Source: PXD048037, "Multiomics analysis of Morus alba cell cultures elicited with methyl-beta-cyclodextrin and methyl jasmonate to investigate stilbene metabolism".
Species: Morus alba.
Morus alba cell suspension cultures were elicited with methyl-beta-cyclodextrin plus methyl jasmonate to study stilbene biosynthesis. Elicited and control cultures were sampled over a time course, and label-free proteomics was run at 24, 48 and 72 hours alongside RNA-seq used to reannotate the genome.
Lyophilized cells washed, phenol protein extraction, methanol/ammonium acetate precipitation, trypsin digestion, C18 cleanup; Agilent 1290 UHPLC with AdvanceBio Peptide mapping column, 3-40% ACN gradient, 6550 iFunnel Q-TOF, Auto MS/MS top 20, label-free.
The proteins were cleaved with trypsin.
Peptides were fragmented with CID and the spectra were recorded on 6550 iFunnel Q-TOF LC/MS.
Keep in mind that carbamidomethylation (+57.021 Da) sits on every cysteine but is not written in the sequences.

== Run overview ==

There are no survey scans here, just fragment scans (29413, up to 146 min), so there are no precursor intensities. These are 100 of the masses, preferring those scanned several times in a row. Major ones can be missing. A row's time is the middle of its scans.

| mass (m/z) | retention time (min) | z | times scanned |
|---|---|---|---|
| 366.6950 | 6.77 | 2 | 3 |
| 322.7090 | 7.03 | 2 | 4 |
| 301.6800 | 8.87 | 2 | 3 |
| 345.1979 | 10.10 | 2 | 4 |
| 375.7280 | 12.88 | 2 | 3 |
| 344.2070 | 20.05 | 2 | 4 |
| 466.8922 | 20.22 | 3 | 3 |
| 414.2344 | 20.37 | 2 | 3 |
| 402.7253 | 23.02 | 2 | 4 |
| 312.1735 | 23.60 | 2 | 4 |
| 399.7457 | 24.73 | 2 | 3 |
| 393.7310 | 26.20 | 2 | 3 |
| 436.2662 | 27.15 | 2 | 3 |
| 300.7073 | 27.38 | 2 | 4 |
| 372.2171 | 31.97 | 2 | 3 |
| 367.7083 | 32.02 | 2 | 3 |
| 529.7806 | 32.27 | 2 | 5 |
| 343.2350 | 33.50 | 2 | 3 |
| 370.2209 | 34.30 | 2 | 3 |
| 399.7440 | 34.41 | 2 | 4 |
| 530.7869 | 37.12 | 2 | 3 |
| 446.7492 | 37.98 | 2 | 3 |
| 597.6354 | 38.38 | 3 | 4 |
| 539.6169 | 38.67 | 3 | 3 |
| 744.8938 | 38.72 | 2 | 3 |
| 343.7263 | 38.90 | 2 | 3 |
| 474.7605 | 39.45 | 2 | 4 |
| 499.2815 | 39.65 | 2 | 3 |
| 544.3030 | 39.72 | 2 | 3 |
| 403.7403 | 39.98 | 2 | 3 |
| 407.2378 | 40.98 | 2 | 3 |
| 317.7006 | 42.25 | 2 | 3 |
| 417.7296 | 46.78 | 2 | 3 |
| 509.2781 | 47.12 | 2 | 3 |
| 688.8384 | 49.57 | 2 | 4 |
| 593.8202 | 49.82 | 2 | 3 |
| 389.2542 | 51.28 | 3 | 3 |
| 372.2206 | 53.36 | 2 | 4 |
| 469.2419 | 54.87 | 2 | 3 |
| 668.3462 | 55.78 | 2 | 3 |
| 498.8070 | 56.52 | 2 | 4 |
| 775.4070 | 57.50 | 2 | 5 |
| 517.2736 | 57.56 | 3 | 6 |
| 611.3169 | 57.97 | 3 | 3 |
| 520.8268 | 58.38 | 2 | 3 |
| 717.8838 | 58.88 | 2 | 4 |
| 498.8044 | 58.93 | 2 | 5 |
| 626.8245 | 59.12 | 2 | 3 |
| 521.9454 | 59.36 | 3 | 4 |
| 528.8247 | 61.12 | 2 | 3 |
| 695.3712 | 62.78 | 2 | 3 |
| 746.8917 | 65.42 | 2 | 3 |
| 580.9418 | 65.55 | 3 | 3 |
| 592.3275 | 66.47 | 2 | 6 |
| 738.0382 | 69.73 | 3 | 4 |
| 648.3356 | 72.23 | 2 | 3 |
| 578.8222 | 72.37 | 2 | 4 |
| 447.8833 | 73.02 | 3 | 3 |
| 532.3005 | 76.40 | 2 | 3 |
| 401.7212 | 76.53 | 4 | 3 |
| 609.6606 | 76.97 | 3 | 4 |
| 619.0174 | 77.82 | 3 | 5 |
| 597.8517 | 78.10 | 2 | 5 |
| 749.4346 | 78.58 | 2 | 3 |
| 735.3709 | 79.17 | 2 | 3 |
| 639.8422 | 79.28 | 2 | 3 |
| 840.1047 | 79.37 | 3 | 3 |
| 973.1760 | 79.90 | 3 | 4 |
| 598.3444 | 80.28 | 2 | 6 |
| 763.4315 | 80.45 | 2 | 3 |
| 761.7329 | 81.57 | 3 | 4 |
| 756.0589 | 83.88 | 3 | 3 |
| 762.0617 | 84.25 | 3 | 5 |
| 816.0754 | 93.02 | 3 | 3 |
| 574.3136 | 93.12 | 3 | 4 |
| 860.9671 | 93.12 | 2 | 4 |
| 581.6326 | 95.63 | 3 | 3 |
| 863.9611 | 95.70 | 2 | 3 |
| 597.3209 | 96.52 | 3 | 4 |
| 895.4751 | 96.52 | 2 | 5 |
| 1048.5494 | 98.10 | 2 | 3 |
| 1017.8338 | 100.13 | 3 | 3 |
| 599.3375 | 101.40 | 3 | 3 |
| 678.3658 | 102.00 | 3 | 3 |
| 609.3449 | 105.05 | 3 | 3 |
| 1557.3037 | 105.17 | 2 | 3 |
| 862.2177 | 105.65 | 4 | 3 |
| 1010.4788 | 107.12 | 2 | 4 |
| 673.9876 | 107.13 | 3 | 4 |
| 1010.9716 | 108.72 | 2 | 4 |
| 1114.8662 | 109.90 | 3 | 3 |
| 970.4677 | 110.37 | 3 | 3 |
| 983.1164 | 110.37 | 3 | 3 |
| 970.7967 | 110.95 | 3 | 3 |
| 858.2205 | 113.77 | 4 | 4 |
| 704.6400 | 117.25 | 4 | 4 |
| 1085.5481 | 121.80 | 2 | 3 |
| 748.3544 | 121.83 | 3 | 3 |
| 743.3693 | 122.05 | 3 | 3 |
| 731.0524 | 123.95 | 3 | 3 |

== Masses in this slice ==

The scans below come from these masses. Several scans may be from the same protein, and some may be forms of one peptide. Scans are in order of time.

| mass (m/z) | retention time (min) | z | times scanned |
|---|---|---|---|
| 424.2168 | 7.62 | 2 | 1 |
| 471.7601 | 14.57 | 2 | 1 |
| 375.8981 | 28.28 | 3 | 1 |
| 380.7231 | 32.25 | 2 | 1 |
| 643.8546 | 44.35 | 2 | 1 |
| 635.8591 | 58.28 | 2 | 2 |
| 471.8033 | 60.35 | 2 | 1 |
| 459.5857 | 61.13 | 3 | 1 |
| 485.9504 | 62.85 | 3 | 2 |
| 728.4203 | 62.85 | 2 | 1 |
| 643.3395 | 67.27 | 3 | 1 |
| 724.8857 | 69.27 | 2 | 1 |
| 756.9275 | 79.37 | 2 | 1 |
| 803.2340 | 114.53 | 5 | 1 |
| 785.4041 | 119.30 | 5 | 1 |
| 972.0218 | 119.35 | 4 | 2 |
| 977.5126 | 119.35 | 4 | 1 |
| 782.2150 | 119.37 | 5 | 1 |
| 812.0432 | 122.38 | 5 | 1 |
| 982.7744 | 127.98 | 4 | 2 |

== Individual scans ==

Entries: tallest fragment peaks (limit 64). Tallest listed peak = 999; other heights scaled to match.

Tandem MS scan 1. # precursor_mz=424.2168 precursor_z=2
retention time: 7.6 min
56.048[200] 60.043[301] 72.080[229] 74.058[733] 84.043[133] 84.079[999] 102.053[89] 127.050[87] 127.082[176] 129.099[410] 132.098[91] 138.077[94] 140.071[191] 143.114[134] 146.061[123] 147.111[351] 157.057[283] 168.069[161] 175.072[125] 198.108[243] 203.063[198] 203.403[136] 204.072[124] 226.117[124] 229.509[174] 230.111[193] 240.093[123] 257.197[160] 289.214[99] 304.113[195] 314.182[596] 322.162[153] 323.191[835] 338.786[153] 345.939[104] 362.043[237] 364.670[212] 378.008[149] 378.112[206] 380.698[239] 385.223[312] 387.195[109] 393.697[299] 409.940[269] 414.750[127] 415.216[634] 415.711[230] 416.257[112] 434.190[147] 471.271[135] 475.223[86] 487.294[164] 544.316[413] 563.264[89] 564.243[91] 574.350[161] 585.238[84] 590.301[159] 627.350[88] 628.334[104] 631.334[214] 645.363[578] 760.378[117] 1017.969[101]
Candidates:
1. SDTGAQIR (near certain, 99%)
What each peak is: [(60.043, "a1"), (74.058, "imm. T"), (84.043, "imm. Q-NH3"), (175.072, "a2"), (203.063, "b2"), (230.111, "int(TGA)"), (304.113, "b3"), (314.182, "y6-H2O++"), (380.698, "y7++"), (416.257, "y3"), (487.294, "y4"), (544.316, "y5"), (627.350, "y6-H2O"), (628.334, "y6-NH3"), (645.363, "y6"), (760.378, "y7")]

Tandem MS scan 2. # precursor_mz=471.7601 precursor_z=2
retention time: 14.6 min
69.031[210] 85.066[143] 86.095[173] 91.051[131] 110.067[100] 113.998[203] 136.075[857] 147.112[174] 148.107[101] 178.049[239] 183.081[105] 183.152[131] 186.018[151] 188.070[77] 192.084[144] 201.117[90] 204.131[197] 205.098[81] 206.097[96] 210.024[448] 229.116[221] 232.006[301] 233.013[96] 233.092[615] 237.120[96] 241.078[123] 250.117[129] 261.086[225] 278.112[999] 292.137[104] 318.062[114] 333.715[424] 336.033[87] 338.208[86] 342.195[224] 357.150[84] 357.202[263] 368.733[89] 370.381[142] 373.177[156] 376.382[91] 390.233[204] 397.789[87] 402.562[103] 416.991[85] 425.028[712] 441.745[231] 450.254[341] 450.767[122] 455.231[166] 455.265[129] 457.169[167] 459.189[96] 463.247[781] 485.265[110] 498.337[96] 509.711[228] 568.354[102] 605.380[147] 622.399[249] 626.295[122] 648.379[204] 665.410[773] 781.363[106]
Candidates:
1. YNPIHK(carb)K (very likely, 85%)
2. YNPIHKK(carb) (long shot, 5%)
What each peak is (first sequence): [(86.095, "imm. L/I"), (136.075, "imm. Y"), (147.112, "y1"), (250.117, "a2"), (261.086, "b2-NH3"), (278.112, "b2"), (357.150, "b3-H2O"), (390.233, "y6++"), (455.265, "y3"), (463.247, "precursor-NH3++"), (568.354, "y4"), (648.379, "y5-NH3"), (665.410, "y5")]

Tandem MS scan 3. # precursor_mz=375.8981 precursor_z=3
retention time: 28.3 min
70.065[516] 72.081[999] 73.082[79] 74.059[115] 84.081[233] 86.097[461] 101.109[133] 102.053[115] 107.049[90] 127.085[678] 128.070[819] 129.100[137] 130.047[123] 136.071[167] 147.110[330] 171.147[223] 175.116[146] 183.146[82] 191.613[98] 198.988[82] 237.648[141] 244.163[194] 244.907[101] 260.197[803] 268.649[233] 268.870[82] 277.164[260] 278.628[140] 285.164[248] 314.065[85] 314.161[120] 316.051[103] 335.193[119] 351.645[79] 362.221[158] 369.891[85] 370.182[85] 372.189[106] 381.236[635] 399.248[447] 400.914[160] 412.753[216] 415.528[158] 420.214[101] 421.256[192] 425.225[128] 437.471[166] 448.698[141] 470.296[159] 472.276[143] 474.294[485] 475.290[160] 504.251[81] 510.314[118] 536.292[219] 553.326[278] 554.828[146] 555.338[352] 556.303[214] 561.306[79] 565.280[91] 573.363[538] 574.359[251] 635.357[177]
Candidates:
1. RQPK(carb)VVDIK (very likely, 90%)
What each peak is: [(70.065, "imm. P"), (72.081, "imm. V"), (74.059, "y1++"), (84.081, "imm. K-NH3"), (86.097, "imm. L/I"), (147.110, "y1"), (191.613, "b3++"), (237.648, "y4++"), (260.197, "y2"), (268.649, "b4-NH3++"), (277.164, "b4++"), (285.164, "b2"), (369.891, "precursor-H2O+++"), (412.753, "y7-NH3++"), (421.256, "y7++"), (425.225, "b7-NH3++"), (474.294, "y4"), (536.292, "b4-NH3"), (553.326, "b4"), (573.363, "y5"), (635.357, "b5-NH3")]

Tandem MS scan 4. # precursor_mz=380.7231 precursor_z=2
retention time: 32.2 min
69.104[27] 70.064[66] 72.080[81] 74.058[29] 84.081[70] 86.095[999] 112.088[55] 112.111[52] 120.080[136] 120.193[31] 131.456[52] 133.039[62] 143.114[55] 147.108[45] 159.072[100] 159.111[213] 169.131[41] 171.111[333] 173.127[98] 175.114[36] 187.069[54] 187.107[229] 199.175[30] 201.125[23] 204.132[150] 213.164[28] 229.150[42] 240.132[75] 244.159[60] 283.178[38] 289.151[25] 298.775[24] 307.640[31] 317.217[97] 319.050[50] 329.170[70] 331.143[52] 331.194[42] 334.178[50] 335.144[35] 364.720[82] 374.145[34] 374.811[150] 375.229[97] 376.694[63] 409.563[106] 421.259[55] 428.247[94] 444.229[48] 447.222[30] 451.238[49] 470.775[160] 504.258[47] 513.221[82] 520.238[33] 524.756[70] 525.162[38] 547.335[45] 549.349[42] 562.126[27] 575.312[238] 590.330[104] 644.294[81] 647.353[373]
Candidates:
1. IGCLIGK (toss-up, 45%)
2. IGCIIGK (toss-up, 45%)
What each peak is (first sequence): [(84.081, "imm. K-NH3"), (86.095, "imm. L/I"), (171.111, "b2"), (187.107, "y2-NH3"), (204.132, "y2"), (317.217, "y3"), (331.143, "b3"), (444.229, "b4"), (590.330, "y5"), (647.353, "y6")]

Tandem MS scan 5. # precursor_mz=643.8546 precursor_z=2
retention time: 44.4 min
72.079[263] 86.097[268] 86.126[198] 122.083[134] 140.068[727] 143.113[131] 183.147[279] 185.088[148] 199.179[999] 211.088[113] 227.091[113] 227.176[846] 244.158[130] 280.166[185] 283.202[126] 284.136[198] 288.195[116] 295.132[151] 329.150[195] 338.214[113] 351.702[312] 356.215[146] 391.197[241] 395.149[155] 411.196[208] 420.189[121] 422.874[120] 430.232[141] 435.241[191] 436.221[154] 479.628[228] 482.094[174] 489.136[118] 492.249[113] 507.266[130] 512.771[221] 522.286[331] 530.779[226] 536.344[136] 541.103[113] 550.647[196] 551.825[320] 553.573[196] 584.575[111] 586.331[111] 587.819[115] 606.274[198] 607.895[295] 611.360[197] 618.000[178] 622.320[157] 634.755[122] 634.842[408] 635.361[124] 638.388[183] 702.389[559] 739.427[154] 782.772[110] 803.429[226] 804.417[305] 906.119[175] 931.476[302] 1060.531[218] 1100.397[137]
Candidates:
1. ILEQTPLTM(ox)PK (near certain, 99%)
What each peak is: [(86.097, "imm. L/I"), (199.179, "a2"), (227.176, "b2"), (338.214, "b3-H2O"), (351.702, "y6++"), (356.215, "b3"), (391.197, "y3"), (492.249, "y4"), (530.779, "y9++"), (634.842, "precursor-H2O++"), (638.388, "y6-CH4SO"), (702.389, "y6"), (803.429, "y7"), (931.476, "y8"), (1060.531, "y9")]

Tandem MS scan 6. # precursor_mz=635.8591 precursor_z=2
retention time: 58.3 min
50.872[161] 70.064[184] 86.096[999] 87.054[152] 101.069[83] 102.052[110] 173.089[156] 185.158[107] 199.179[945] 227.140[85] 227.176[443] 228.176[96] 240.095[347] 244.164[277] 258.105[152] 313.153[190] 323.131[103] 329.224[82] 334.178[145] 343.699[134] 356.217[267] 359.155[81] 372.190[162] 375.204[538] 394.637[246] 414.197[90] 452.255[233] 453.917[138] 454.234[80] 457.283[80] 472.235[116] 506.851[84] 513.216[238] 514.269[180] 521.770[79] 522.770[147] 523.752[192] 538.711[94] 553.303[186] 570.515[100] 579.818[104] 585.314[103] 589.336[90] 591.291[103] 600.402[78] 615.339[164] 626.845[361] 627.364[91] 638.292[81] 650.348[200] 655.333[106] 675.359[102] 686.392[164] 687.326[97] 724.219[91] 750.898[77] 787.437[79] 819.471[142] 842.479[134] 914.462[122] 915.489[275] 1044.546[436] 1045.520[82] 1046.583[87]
Relative to scan 5, this peptide measures about 15.99 Da lighter. Shared peaks include scan 5's b2 and b3. Moved by the same mass, divided by the ion's charge: that scan's y3 to 375.204, y6 to 686.392, y6++ to 343.699, y7 to 787.437, y8 to 915.489.
Candidates:
1. ILEQTPLTMPK (near certain, 99%)
What each peak is: [(70.064, "imm. P"), (86.096, "imm. L/I"), (101.069, "imm. Q"), (199.179, "a2"), (227.140, "y2-NH3"), (227.176, "b2"), (244.164, "y2"), (343.699, "y6++"), (356.217, "b3"), (359.155, "int(EQT)"), (375.204, "y3"), (472.235, "int(LEQT)"), (514.269, "y9-NH3++"), (522.770, "y9++"), (585.314, "b5"), (589.336, "y5"), (626.845, "precursor-H2O++"), (686.392, "y6"), (787.437, "y7"), (915.489, "y8"), (1044.546, "y9")]

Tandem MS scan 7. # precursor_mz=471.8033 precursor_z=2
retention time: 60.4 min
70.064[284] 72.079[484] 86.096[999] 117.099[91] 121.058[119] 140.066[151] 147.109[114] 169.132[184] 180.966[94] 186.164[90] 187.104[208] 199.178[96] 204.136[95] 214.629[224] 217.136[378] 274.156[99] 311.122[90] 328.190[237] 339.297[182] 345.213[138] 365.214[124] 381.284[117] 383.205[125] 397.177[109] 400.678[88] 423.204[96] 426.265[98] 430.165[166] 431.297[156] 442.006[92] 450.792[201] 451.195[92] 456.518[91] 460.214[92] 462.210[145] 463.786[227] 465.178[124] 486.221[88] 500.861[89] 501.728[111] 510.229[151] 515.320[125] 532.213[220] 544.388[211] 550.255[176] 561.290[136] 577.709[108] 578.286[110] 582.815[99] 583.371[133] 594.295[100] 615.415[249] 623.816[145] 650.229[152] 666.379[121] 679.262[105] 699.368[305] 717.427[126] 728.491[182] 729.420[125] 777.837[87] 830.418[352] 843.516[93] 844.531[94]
Candidates:
1. VDIALK(carb)LK (toss-up, 50%)
2. VDIALKLK(carb) (long shot, 20%)
What each peak is (first sequence): [(72.079, "imm. V"), (86.096, "imm. L/I"), (187.104, "a2"), (328.190, "b3"), (431.297, "y3"), (544.388, "y4"), (615.415, "y5"), (666.379, "b6-NH3"), (728.491, "y6"), (843.516, "y7")]

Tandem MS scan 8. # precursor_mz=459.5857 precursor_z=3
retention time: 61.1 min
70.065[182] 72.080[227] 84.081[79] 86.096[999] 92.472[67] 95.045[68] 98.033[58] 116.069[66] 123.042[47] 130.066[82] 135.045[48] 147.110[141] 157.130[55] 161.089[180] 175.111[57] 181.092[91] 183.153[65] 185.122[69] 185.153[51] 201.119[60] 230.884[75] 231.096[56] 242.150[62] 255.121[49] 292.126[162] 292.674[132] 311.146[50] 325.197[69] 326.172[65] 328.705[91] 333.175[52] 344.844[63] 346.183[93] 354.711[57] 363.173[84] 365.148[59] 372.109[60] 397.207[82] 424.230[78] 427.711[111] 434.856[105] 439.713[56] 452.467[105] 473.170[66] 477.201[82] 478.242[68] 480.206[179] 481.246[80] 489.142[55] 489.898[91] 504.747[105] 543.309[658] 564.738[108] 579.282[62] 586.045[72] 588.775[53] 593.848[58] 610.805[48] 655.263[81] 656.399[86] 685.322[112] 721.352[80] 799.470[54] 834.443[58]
Candidates:
1. STYQVAALPLDAK (near certain, 98%)
What each peak is: [(70.065, "imm. P"), (72.080, "imm. V"), (84.081, "imm. K-NH3"), (86.096, "imm. L/I"), (147.110, "y1"), (242.150, "int(VAA)"), (326.172, "int(PLD)"), (328.705, "y6++"), (333.175, "y3"), (397.207, "int(PLDA)"), (480.206, "b4"), (543.309, "y5"), (579.282, "b5"), (656.399, "y6"), (721.352, "b7"), (834.443, "b8")]

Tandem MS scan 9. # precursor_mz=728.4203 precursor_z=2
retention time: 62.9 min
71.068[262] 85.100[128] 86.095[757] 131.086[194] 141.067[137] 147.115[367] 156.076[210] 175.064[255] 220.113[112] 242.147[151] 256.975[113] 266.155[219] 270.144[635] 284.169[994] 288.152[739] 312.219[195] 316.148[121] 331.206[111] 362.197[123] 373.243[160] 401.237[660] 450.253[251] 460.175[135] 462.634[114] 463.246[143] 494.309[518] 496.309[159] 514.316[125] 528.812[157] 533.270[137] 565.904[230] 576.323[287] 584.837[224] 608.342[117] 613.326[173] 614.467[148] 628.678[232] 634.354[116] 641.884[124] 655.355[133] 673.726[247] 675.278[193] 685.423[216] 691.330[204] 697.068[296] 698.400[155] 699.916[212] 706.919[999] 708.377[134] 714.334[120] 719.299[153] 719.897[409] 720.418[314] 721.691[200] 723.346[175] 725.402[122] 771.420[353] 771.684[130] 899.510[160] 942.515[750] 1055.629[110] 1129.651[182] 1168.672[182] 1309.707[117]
Candidates:
1. SSLLIK(carb)YNPIHK (very likely, 90%)
What each peak is: [(86.095, "imm. L/I"), (147.115, "y1"), (270.144, "b3-H2O"), (284.169, "y2"), (288.152, "b3"), (373.243, "a4"), (401.237, "b4"), (463.246, "y7-NH3++"), (494.309, "y4"), (496.309, "b5-H2O"), (514.316, "b5"), (576.323, "y9-NH3++"), (584.837, "y9++"), (608.342, "y5"), (655.355, "b11++"), (685.423, "b6"), (719.897, "precursor-NH3++"), (771.420, "y6"), (942.515, "y7"), (1168.672, "y9"), (1309.707, "b11")]

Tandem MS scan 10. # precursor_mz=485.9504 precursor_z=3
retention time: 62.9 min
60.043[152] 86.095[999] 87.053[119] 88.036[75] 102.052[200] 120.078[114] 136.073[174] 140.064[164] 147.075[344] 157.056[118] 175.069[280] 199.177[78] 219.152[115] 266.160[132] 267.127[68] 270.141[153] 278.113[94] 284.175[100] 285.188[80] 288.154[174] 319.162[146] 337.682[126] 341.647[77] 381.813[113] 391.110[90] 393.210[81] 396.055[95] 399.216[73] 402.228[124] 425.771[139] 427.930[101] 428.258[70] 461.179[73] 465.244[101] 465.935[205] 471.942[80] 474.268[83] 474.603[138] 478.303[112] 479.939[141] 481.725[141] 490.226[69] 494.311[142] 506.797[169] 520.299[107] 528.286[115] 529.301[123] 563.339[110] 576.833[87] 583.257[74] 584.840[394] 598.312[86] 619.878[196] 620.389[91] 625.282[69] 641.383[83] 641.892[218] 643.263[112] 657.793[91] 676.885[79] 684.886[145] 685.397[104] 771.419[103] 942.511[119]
The same neutral mass as scan 9, at another charge and at about the same time. Recurring here: scan 9's b3, y2, y4, y6, y7 and y9++.
Candidates:
1. SSLLIK(carb)YNPIHK (very likely, 85%)
What each peak is: [(60.043, "imm. S"), (86.095, "imm. L/I"), (147.075, "a2"), (175.069, "b2"), (266.160, "y2-H2O"), (270.141, "b3-H2O"), (284.175, "y2"), (288.154, "b3"), (479.939, "precursor-H2O+++"), (494.311, "y4"), (584.840, "y9++"), (641.383, "y10++"), (771.419, "y6"), (942.511, "y7")]

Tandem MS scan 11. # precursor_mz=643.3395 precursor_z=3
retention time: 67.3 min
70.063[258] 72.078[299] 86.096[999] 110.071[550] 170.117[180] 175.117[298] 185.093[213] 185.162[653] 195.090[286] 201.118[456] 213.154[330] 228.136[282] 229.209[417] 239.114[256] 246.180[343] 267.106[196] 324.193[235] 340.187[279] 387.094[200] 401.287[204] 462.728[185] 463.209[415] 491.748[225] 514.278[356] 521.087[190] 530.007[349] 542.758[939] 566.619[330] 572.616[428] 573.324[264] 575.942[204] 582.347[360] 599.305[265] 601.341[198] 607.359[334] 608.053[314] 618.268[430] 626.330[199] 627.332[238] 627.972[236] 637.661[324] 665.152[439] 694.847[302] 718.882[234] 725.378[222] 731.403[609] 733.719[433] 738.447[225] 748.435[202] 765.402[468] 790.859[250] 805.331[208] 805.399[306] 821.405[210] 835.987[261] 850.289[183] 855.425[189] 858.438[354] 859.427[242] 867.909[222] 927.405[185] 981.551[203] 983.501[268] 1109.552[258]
Candidates:
1. IVEHFGYTHLSAGDLLR (near certain, 99%)
What each peak is: [(72.078, "imm. V"), (86.096, "imm. L/I"), (110.071, "imm. H"), (175.117, "y1"), (185.162, "a2"), (324.193, "b3-H2O"), (401.287, "y3"), (542.758, "b9++"), (572.616, "y15+++"), (573.324, "y5"), (599.305, "b10++"), (626.330, "b5"), (637.661, "precursor-NH3+++"), (725.378, "y13++"), (731.403, "y7"), (858.438, "y15++"), (981.551, "y9")]

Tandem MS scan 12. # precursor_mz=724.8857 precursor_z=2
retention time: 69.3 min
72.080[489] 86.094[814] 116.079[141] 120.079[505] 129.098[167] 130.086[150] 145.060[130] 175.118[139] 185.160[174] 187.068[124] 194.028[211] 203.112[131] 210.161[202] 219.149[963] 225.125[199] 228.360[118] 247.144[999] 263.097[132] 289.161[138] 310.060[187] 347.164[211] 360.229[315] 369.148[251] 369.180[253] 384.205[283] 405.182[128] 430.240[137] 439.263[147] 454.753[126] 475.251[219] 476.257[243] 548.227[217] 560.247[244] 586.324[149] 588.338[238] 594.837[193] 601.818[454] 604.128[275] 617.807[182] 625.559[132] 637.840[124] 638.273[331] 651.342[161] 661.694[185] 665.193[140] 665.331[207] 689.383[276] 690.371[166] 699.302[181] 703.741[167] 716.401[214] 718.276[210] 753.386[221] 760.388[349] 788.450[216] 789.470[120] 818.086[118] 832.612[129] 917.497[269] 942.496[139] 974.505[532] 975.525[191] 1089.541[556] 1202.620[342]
Candidates:
1. FVLDGEVTVDNIK (near certain, 99%)
What each peak is: [(72.080, "imm. V"), (86.094, "imm. L/I"), (120.079, "imm. F"), (130.086, "y1-NH3"), (219.149, "a2"), (247.144, "b2"), (360.229, "b3"), (475.251, "b4"), (588.338, "y5"), (601.818, "y11++"), (651.342, "y12++"), (689.383, "y6"), (760.388, "b7"), (788.450, "y7"), (917.497, "y8"), (942.496, "b9-H2O"), (974.505, "y9"), (1089.541, "y10"), (1202.620, "y11")]

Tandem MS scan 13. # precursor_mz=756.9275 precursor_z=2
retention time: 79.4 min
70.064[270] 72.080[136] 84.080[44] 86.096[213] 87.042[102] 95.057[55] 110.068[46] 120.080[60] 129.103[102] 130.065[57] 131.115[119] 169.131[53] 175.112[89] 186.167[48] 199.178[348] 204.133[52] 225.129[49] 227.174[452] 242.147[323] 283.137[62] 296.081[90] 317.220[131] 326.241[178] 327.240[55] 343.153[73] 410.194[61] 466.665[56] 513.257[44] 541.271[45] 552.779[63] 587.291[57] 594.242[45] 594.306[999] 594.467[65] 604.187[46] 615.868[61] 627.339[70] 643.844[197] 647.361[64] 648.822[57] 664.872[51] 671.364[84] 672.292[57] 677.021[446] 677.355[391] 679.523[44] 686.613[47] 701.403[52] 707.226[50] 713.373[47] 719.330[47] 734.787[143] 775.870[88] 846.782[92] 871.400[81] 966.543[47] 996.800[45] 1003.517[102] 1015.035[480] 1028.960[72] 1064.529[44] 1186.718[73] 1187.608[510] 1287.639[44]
Candidates:
1. LLVPSDQIGCIIGK (very likely, 90%)
What each peak is: [(70.064, "imm. P"), (72.080, "imm. V"), (84.080, "imm. K-NH3"), (86.096, "imm. L/I"), (129.103, "y1-H2O"), (199.178, "a2"), (204.133, "y2"), (227.174, "b2"), (242.147, "int(QI)"), (317.220, "y3"), (326.241, "b3"), (594.306, "y11++"), (643.844, "y12++"), (647.361, "y6"), (1003.517, "y9"), (1187.608, "y11")]

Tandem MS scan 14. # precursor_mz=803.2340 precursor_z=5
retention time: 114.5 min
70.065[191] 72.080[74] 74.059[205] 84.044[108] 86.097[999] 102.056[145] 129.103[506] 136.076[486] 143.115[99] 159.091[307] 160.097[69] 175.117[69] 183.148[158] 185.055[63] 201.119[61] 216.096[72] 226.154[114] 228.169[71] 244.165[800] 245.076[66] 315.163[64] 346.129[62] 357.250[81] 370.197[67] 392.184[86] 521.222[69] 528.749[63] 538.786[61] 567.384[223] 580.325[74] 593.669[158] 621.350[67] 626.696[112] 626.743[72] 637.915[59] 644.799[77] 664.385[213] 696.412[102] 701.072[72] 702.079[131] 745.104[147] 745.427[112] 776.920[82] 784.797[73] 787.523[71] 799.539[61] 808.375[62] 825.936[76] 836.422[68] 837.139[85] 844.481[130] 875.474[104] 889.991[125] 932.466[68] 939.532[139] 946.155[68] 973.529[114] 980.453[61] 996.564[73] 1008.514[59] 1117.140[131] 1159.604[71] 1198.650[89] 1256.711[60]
Candidates:
1. KVPVLVHHNKPLAESQVILEYIDETWENYPILPK (toss-up, 60%)
What each peak is: [(70.065, "imm. P"), (72.080, "imm. V"), (74.059, "y1++"), (84.044, "imm. E-H2O"), (86.097, "imm. L/I"), (102.056, "imm. E"), (129.103, "y1-H2O"), (136.076, "imm. Y"), (159.091, "imm. W"), (216.096, "int(SQ)"), (226.154, "y2-H2O"), (228.169, "b2"), (244.165, "y2"), (245.076, "int(DE)"), (315.163, "int(SQV)"), (357.250, "y3"), (521.222, "int(EYID)"), (567.384, "y5"), (844.481, "y7"), (973.529, "y8"), (1159.604, "y9")]

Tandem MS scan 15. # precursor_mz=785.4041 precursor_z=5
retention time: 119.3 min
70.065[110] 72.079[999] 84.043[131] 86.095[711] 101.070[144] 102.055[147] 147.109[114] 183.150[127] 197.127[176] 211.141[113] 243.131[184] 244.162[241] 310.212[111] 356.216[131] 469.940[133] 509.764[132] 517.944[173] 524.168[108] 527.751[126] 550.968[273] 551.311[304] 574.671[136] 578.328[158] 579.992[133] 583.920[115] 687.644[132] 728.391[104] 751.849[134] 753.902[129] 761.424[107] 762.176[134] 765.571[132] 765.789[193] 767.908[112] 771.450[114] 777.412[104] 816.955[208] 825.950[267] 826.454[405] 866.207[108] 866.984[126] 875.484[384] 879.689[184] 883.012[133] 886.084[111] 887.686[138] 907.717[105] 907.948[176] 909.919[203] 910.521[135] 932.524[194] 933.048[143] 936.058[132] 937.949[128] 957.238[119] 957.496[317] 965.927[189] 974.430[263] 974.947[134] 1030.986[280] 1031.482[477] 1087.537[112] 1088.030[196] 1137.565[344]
Candidates:
1. VPVLVHHDKPLAESQVILEYIDETWENYPILPK with a calcium ion in place of two protons (+37.947 Da); the site is not settled (long shot, 25%)
What each peak is: [(70.065, "imm. P"), (72.079, "imm. V"), (84.043, "imm. E-H2O"), (86.095, "imm. L/I"), (101.070, "imm. Q"), (102.055, "imm. E"), (197.127, "b2"), (244.162, "y2"), (310.212, "int(PVL)"), (356.216, "int(ILE)"), (550.968, "b15+++"), (816.955, "b15-H2O++"), (825.950, "b15++"), (826.454, "b15++ isotope"), (866.984, "b16-NH3++"), (875.484, "b16++"), (909.919, "y14++"), (965.927, "y15-NH3++"), (974.430, "y15++"), (1030.986, "y16++"), (1031.482, "y16++ isotope"), (1087.537, "y17++"), (1088.030, "y17++ isotope")]

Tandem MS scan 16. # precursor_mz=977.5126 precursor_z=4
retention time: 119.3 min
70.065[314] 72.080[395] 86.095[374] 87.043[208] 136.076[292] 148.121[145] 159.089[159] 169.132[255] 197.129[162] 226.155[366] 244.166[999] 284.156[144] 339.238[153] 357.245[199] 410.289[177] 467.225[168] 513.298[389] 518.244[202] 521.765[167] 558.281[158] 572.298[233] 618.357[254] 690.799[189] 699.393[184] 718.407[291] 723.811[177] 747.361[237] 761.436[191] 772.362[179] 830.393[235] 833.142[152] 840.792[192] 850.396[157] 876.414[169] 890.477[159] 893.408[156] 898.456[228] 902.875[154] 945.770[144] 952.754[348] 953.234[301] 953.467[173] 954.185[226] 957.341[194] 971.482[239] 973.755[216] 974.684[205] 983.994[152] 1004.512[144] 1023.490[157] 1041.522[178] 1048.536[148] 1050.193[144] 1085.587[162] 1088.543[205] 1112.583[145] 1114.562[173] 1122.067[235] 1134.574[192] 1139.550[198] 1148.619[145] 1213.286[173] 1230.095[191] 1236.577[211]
Candidates:
1. VPVLVHHDKPLAESQVILEYIDETWENYPILPK plus a sodium ion in place of a proton (+21.982 Da), site not determined (toss-up, 40%)
What each peak is: [(70.065, "imm. P"), (72.080, "imm. V"), (86.095, "imm. L/I"), (136.076, "imm. Y"), (159.089, "imm. W"), (169.132, "a2"), (197.129, "b2"), (226.155, "y2-H2O"), (244.166, "y2"), (339.238, "y3-H2O"), (357.245, "y3"), (513.298, "b9++"), (518.244, "int(HHDK)"), (718.407, "b13++")]

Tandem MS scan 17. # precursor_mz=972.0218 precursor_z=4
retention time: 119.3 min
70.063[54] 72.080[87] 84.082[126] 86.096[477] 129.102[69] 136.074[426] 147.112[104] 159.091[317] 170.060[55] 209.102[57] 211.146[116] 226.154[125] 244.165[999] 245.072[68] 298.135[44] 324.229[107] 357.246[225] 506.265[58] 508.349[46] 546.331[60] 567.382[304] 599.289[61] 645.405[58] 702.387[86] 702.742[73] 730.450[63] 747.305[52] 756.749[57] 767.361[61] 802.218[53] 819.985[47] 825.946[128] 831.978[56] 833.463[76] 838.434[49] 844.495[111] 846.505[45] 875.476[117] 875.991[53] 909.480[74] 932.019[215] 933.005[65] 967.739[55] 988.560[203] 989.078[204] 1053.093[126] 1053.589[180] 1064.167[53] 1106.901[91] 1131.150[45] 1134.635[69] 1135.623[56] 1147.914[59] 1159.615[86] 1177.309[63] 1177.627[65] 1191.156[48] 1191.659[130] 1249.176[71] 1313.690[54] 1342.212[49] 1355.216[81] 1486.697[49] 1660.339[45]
Candidates:
1. VPVLVHHDKPLAESQVILEYIDETWENYPILPK (near certain, 99%)
What each peak is: [(70.063, "imm. P"), (72.080, "imm. V"), (86.096, "imm. L/I"), (129.102, "y1-H2O"), (136.074, "imm. Y"), (147.112, "y1"), (159.091, "imm. W"), (226.154, "y2-H2O"), (244.165, "y2"), (324.229, "int(PIL)"), (357.246, "y3"), (508.349, "b5"), (567.382, "y5"), (645.405, "b6"), (702.387, "b19+++"), (730.450, "y6"), (756.749, "b20+++"), (825.946, "b15++"), (844.495, "y7"), (875.476, "b16++"), (909.480, "b24+++"), (932.019, "b17++"), (988.560, "b18++"), (1053.093, "b19++"), (1053.589, "b19++ isotope"), (1106.901, "b28+++"), (1134.635, "b20++"), (1159.615, "y9"), (1191.156, "b21++"), (1191.659, "b21++ isotope"), (1355.216, "b24-NH3++"), (1486.697, "y12-H2O")]

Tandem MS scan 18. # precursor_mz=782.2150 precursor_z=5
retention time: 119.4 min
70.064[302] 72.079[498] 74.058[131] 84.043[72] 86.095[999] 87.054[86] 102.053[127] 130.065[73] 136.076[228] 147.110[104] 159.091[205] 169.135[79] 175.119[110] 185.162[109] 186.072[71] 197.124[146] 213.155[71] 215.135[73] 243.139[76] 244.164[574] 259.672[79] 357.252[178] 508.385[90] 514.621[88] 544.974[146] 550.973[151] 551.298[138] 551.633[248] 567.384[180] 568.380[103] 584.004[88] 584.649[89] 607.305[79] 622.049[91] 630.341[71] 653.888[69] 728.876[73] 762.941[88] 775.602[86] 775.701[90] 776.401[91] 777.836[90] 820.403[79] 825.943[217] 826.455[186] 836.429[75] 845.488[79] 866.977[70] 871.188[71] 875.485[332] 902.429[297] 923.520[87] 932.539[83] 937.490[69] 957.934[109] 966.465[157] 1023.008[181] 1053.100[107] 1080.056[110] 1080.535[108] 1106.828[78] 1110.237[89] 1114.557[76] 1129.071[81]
Candidates:
1. VPVLVHHDKPLAESQVILEYIDETWENYPILPK and a sodium ion in place of a proton (+21.982 Da), position not fixed by the fragments (toss-up, 40%)
What each peak is: [(70.064, "imm. P"), (72.079, "imm. V"), (86.095, "imm. L/I"), (136.076, "imm. Y"), (147.110, "y1"), (159.091, "imm. W"), (169.135, "a2"), (244.164, "y2"), (357.252, "y3"), (550.973, "b15+++"), (567.384, "y5"), (584.004, "b16+++"), (653.888, "b12++"), (820.403, "y13++"), (825.943, "b15++"), (866.977, "b16-NH3++"), (875.485, "b16++"), (923.520, "b17-NH3++"), (957.934, "y15-NH3++"), (966.465, "y15++"), (1023.008, "y16++"), (1053.100, "b19++"), (1129.071, "y18++")]

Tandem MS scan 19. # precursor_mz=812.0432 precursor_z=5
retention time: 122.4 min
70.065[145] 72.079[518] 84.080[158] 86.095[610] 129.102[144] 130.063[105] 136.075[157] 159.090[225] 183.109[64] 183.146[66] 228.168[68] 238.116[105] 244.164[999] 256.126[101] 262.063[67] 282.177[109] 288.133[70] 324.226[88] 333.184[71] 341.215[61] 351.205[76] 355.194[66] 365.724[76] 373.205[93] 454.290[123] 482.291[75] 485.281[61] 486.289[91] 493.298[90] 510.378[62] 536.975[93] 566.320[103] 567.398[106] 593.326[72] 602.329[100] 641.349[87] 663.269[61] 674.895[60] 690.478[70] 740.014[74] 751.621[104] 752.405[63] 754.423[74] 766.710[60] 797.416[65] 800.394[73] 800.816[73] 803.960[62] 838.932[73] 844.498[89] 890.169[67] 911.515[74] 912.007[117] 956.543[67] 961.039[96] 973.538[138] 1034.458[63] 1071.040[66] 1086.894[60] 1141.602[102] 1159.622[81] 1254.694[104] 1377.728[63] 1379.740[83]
Candidates:
1. K(carb)VPVLVHHDKPLAESQVILEYIDETWENYPILPK (long shot, 20%)
2. KVPVLVHHDK(carb)PLAESQVILEYIDETWENYPILPK (long shot, 10%)
What each peak is (first sequence): [(70.065, "imm. P"), (72.079, "imm. V"), (86.095, "imm. L/I"), (129.102, "y1-H2O"), (136.075, "imm. Y"), (159.090, "imm. W"), (244.164, "y2"), (282.177, "b5-NH3++"), (288.133, "int(TW)"), (351.205, "b3-NH3"), (365.724, "y6++"), (493.298, "b13+++"), (567.398, "y5"), (800.394, "y13-H2O++"), (803.960, "b14++"), (844.498, "y7"), (911.515, "b16++"), (961.039, "b17++"), (973.538, "y8"), (1141.602, "y9-H2O"), (1159.622, "y9")]

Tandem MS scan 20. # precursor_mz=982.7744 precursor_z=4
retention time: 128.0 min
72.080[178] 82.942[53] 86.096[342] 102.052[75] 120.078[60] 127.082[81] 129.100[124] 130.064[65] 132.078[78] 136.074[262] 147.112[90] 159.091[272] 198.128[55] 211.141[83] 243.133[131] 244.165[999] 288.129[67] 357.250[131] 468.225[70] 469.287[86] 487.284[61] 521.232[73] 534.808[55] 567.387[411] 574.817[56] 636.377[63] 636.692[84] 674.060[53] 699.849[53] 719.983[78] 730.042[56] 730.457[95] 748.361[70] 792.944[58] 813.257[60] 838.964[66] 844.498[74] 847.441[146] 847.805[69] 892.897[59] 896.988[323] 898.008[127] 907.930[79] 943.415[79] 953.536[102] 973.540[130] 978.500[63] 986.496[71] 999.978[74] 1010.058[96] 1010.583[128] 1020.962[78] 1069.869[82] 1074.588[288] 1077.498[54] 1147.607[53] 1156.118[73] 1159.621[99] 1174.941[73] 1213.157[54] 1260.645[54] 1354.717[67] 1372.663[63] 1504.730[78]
Against scan 17, the neutral mass is about 43.01 Da heavier. The peaks in common include that scan's y1, y2, y3, y5, y6, y7 and y9. Moved by the same mass, divided by the ion's charge: scan 17's b15++ to 847.441, b16++ to 896.988, b17++ to 953.536, b18++ to 1010.058, b19++ to 1074.588.
Candidates:
1. VPVLVHHDK(carb)PLAESQVILEYIDETWENYPILPK (likely, 70%)
2. (carb)-VPVLVHHDKPLAESQVILEYIDETWENYPILPK (long shot, 10%)
What each peak is (first sequence): [(72.080, "imm. V"), (86.096, "imm. L/I"), (136.074, "imm. Y"), (147.112, "y1"), (159.091, "imm. W"), (243.133, "int(LE)"), (244.165, "y2"), (357.250, "y3"), (534.808, "b9++"), (567.387, "y5"), (574.817, "b10-NH3++"), (730.457, "y6"), (844.498, "y7"), (847.441, "b15++"), (896.988, "b16++"), (953.536, "b17++"), (973.540, "y8"), (978.500, "precursor-NH3++++"), (1010.058, "b18++"), (1074.588, "b19++"), (1147.607, "b20-NH3++"), (1156.118, "b20++"), (1159.621, "y9"), (1260.645, "y10"), (1372.663, "y11-NH3"), (1504.730, "y12")]

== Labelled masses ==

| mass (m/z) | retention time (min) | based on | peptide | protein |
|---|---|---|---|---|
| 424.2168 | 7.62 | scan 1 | SDTGAQIR | KH domain-containing protein (W9QPS3) |
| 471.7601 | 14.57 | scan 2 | YNPIHK(carb)K (site uncertain) | glutathione transferase (W9RGX0) |
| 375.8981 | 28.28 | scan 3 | RQPK(carb)VVDIK | SHSP domain-containing protein (W9QR81) |
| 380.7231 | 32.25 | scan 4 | IGCLIGK (I or L uncertain) | KH domain-containing protein (W9QPS3) |
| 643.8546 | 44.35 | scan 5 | ILEQTPLTM(ox)PK | SHSP domain-containing protein (W9QR81) |
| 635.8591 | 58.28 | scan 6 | ILEQTPLTMPK | SHSP domain-containing protein (W9QR81) |
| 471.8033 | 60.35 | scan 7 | VDIALK(carb)LK (only a guess) | glutathione transferase (W9RGX0), if the peptide is right |
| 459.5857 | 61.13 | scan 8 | STYQVAALPLDAK | Uncharacterized protein (W9R0G1) |
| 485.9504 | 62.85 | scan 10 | SSLLIK(carb)YNPIHK | glutathione transferase (W9RGX0) |
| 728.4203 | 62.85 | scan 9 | SSLLIK(carb)YNPIHK | glutathione transferase (W9RGX0) |
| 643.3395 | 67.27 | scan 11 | IVEHFGYTHLSAGDLLR | UMP-CMP kinase (W9RFW9) |
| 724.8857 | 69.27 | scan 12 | FVLDGEVTVDNIK | Protein disulfide-isomerase (W9RV77) |
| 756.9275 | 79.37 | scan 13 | LLVPSDQIGCIIGK | KH domain-containing protein (W9QPS3) |
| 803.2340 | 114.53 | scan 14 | KVPVLVHHNKPLAESQVILEYIDETWENYPILPK (uncertain) | a variant or close relative of glutathione transferase (W9RGX0), if the peptide is right |
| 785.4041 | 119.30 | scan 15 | VPVLVHHDKPLAESQVILEYIDETWENYPILPK with a calcium ion in place of two protons (+37.947 Da) (unlocalised) (only a guess) | glutathione transferase (W9RGX0), if the peptide is right |
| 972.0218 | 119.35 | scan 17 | VPVLVHHDKPLAESQVILEYIDETWENYPILPK | glutathione transferase (W9RGX0) |
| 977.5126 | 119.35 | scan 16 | VPVLVHHDKPLAESQVILEYIDETWENYPILPK with a sodium ion in place of a proton (+21.982 Da) (unlocalised) (only a guess) | glutathione transferase (W9RGX0), if the peptide is right |
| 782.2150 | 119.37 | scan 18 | VPVLVHHDKPLAESQVILEYIDETWENYPILPK + a sodium ion in place of a proton (+21.982 Da) (site open) (only a guess) | glutathione transferase (W9RGX0), if the peptide is right |
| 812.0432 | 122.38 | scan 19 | K(carb)VPVLVHHDKPLAESQVILEYIDETWENYPILPK (only a guess) | glutathione transferase (W9RGX0), if the peptide is right |
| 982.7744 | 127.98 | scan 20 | VPVLVHHDK(carb)PLAESQVILEYIDETWENYPILPK (uncertain) | glutathione transferase (W9RGX0), if the peptide is right |

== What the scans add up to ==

- Scans 1, 4 and 13: 3 peptides of KH domain-containing protein (L484_013579, W9QPS3, Morus notabilis). These scans cover residues 143-156 and 166-173 of its 667 residues.
- Scans 2, 9, 10 and 17: 3 peptides of glutathione transferase (L484_023664, W9RGX0, Morus notabilis). These scans cover residues 41-86 of its 217 residues. Scans 7, 14, 15, 16, 18, 19 and 20 may belong here too.
- Scans 3, 5 and 6: 2 peptides of SHSP domain-containing protein (L484_016474, W9QR81, Morus notabilis). These scans cover residues 50-60 and 170-178 of its 194 residues.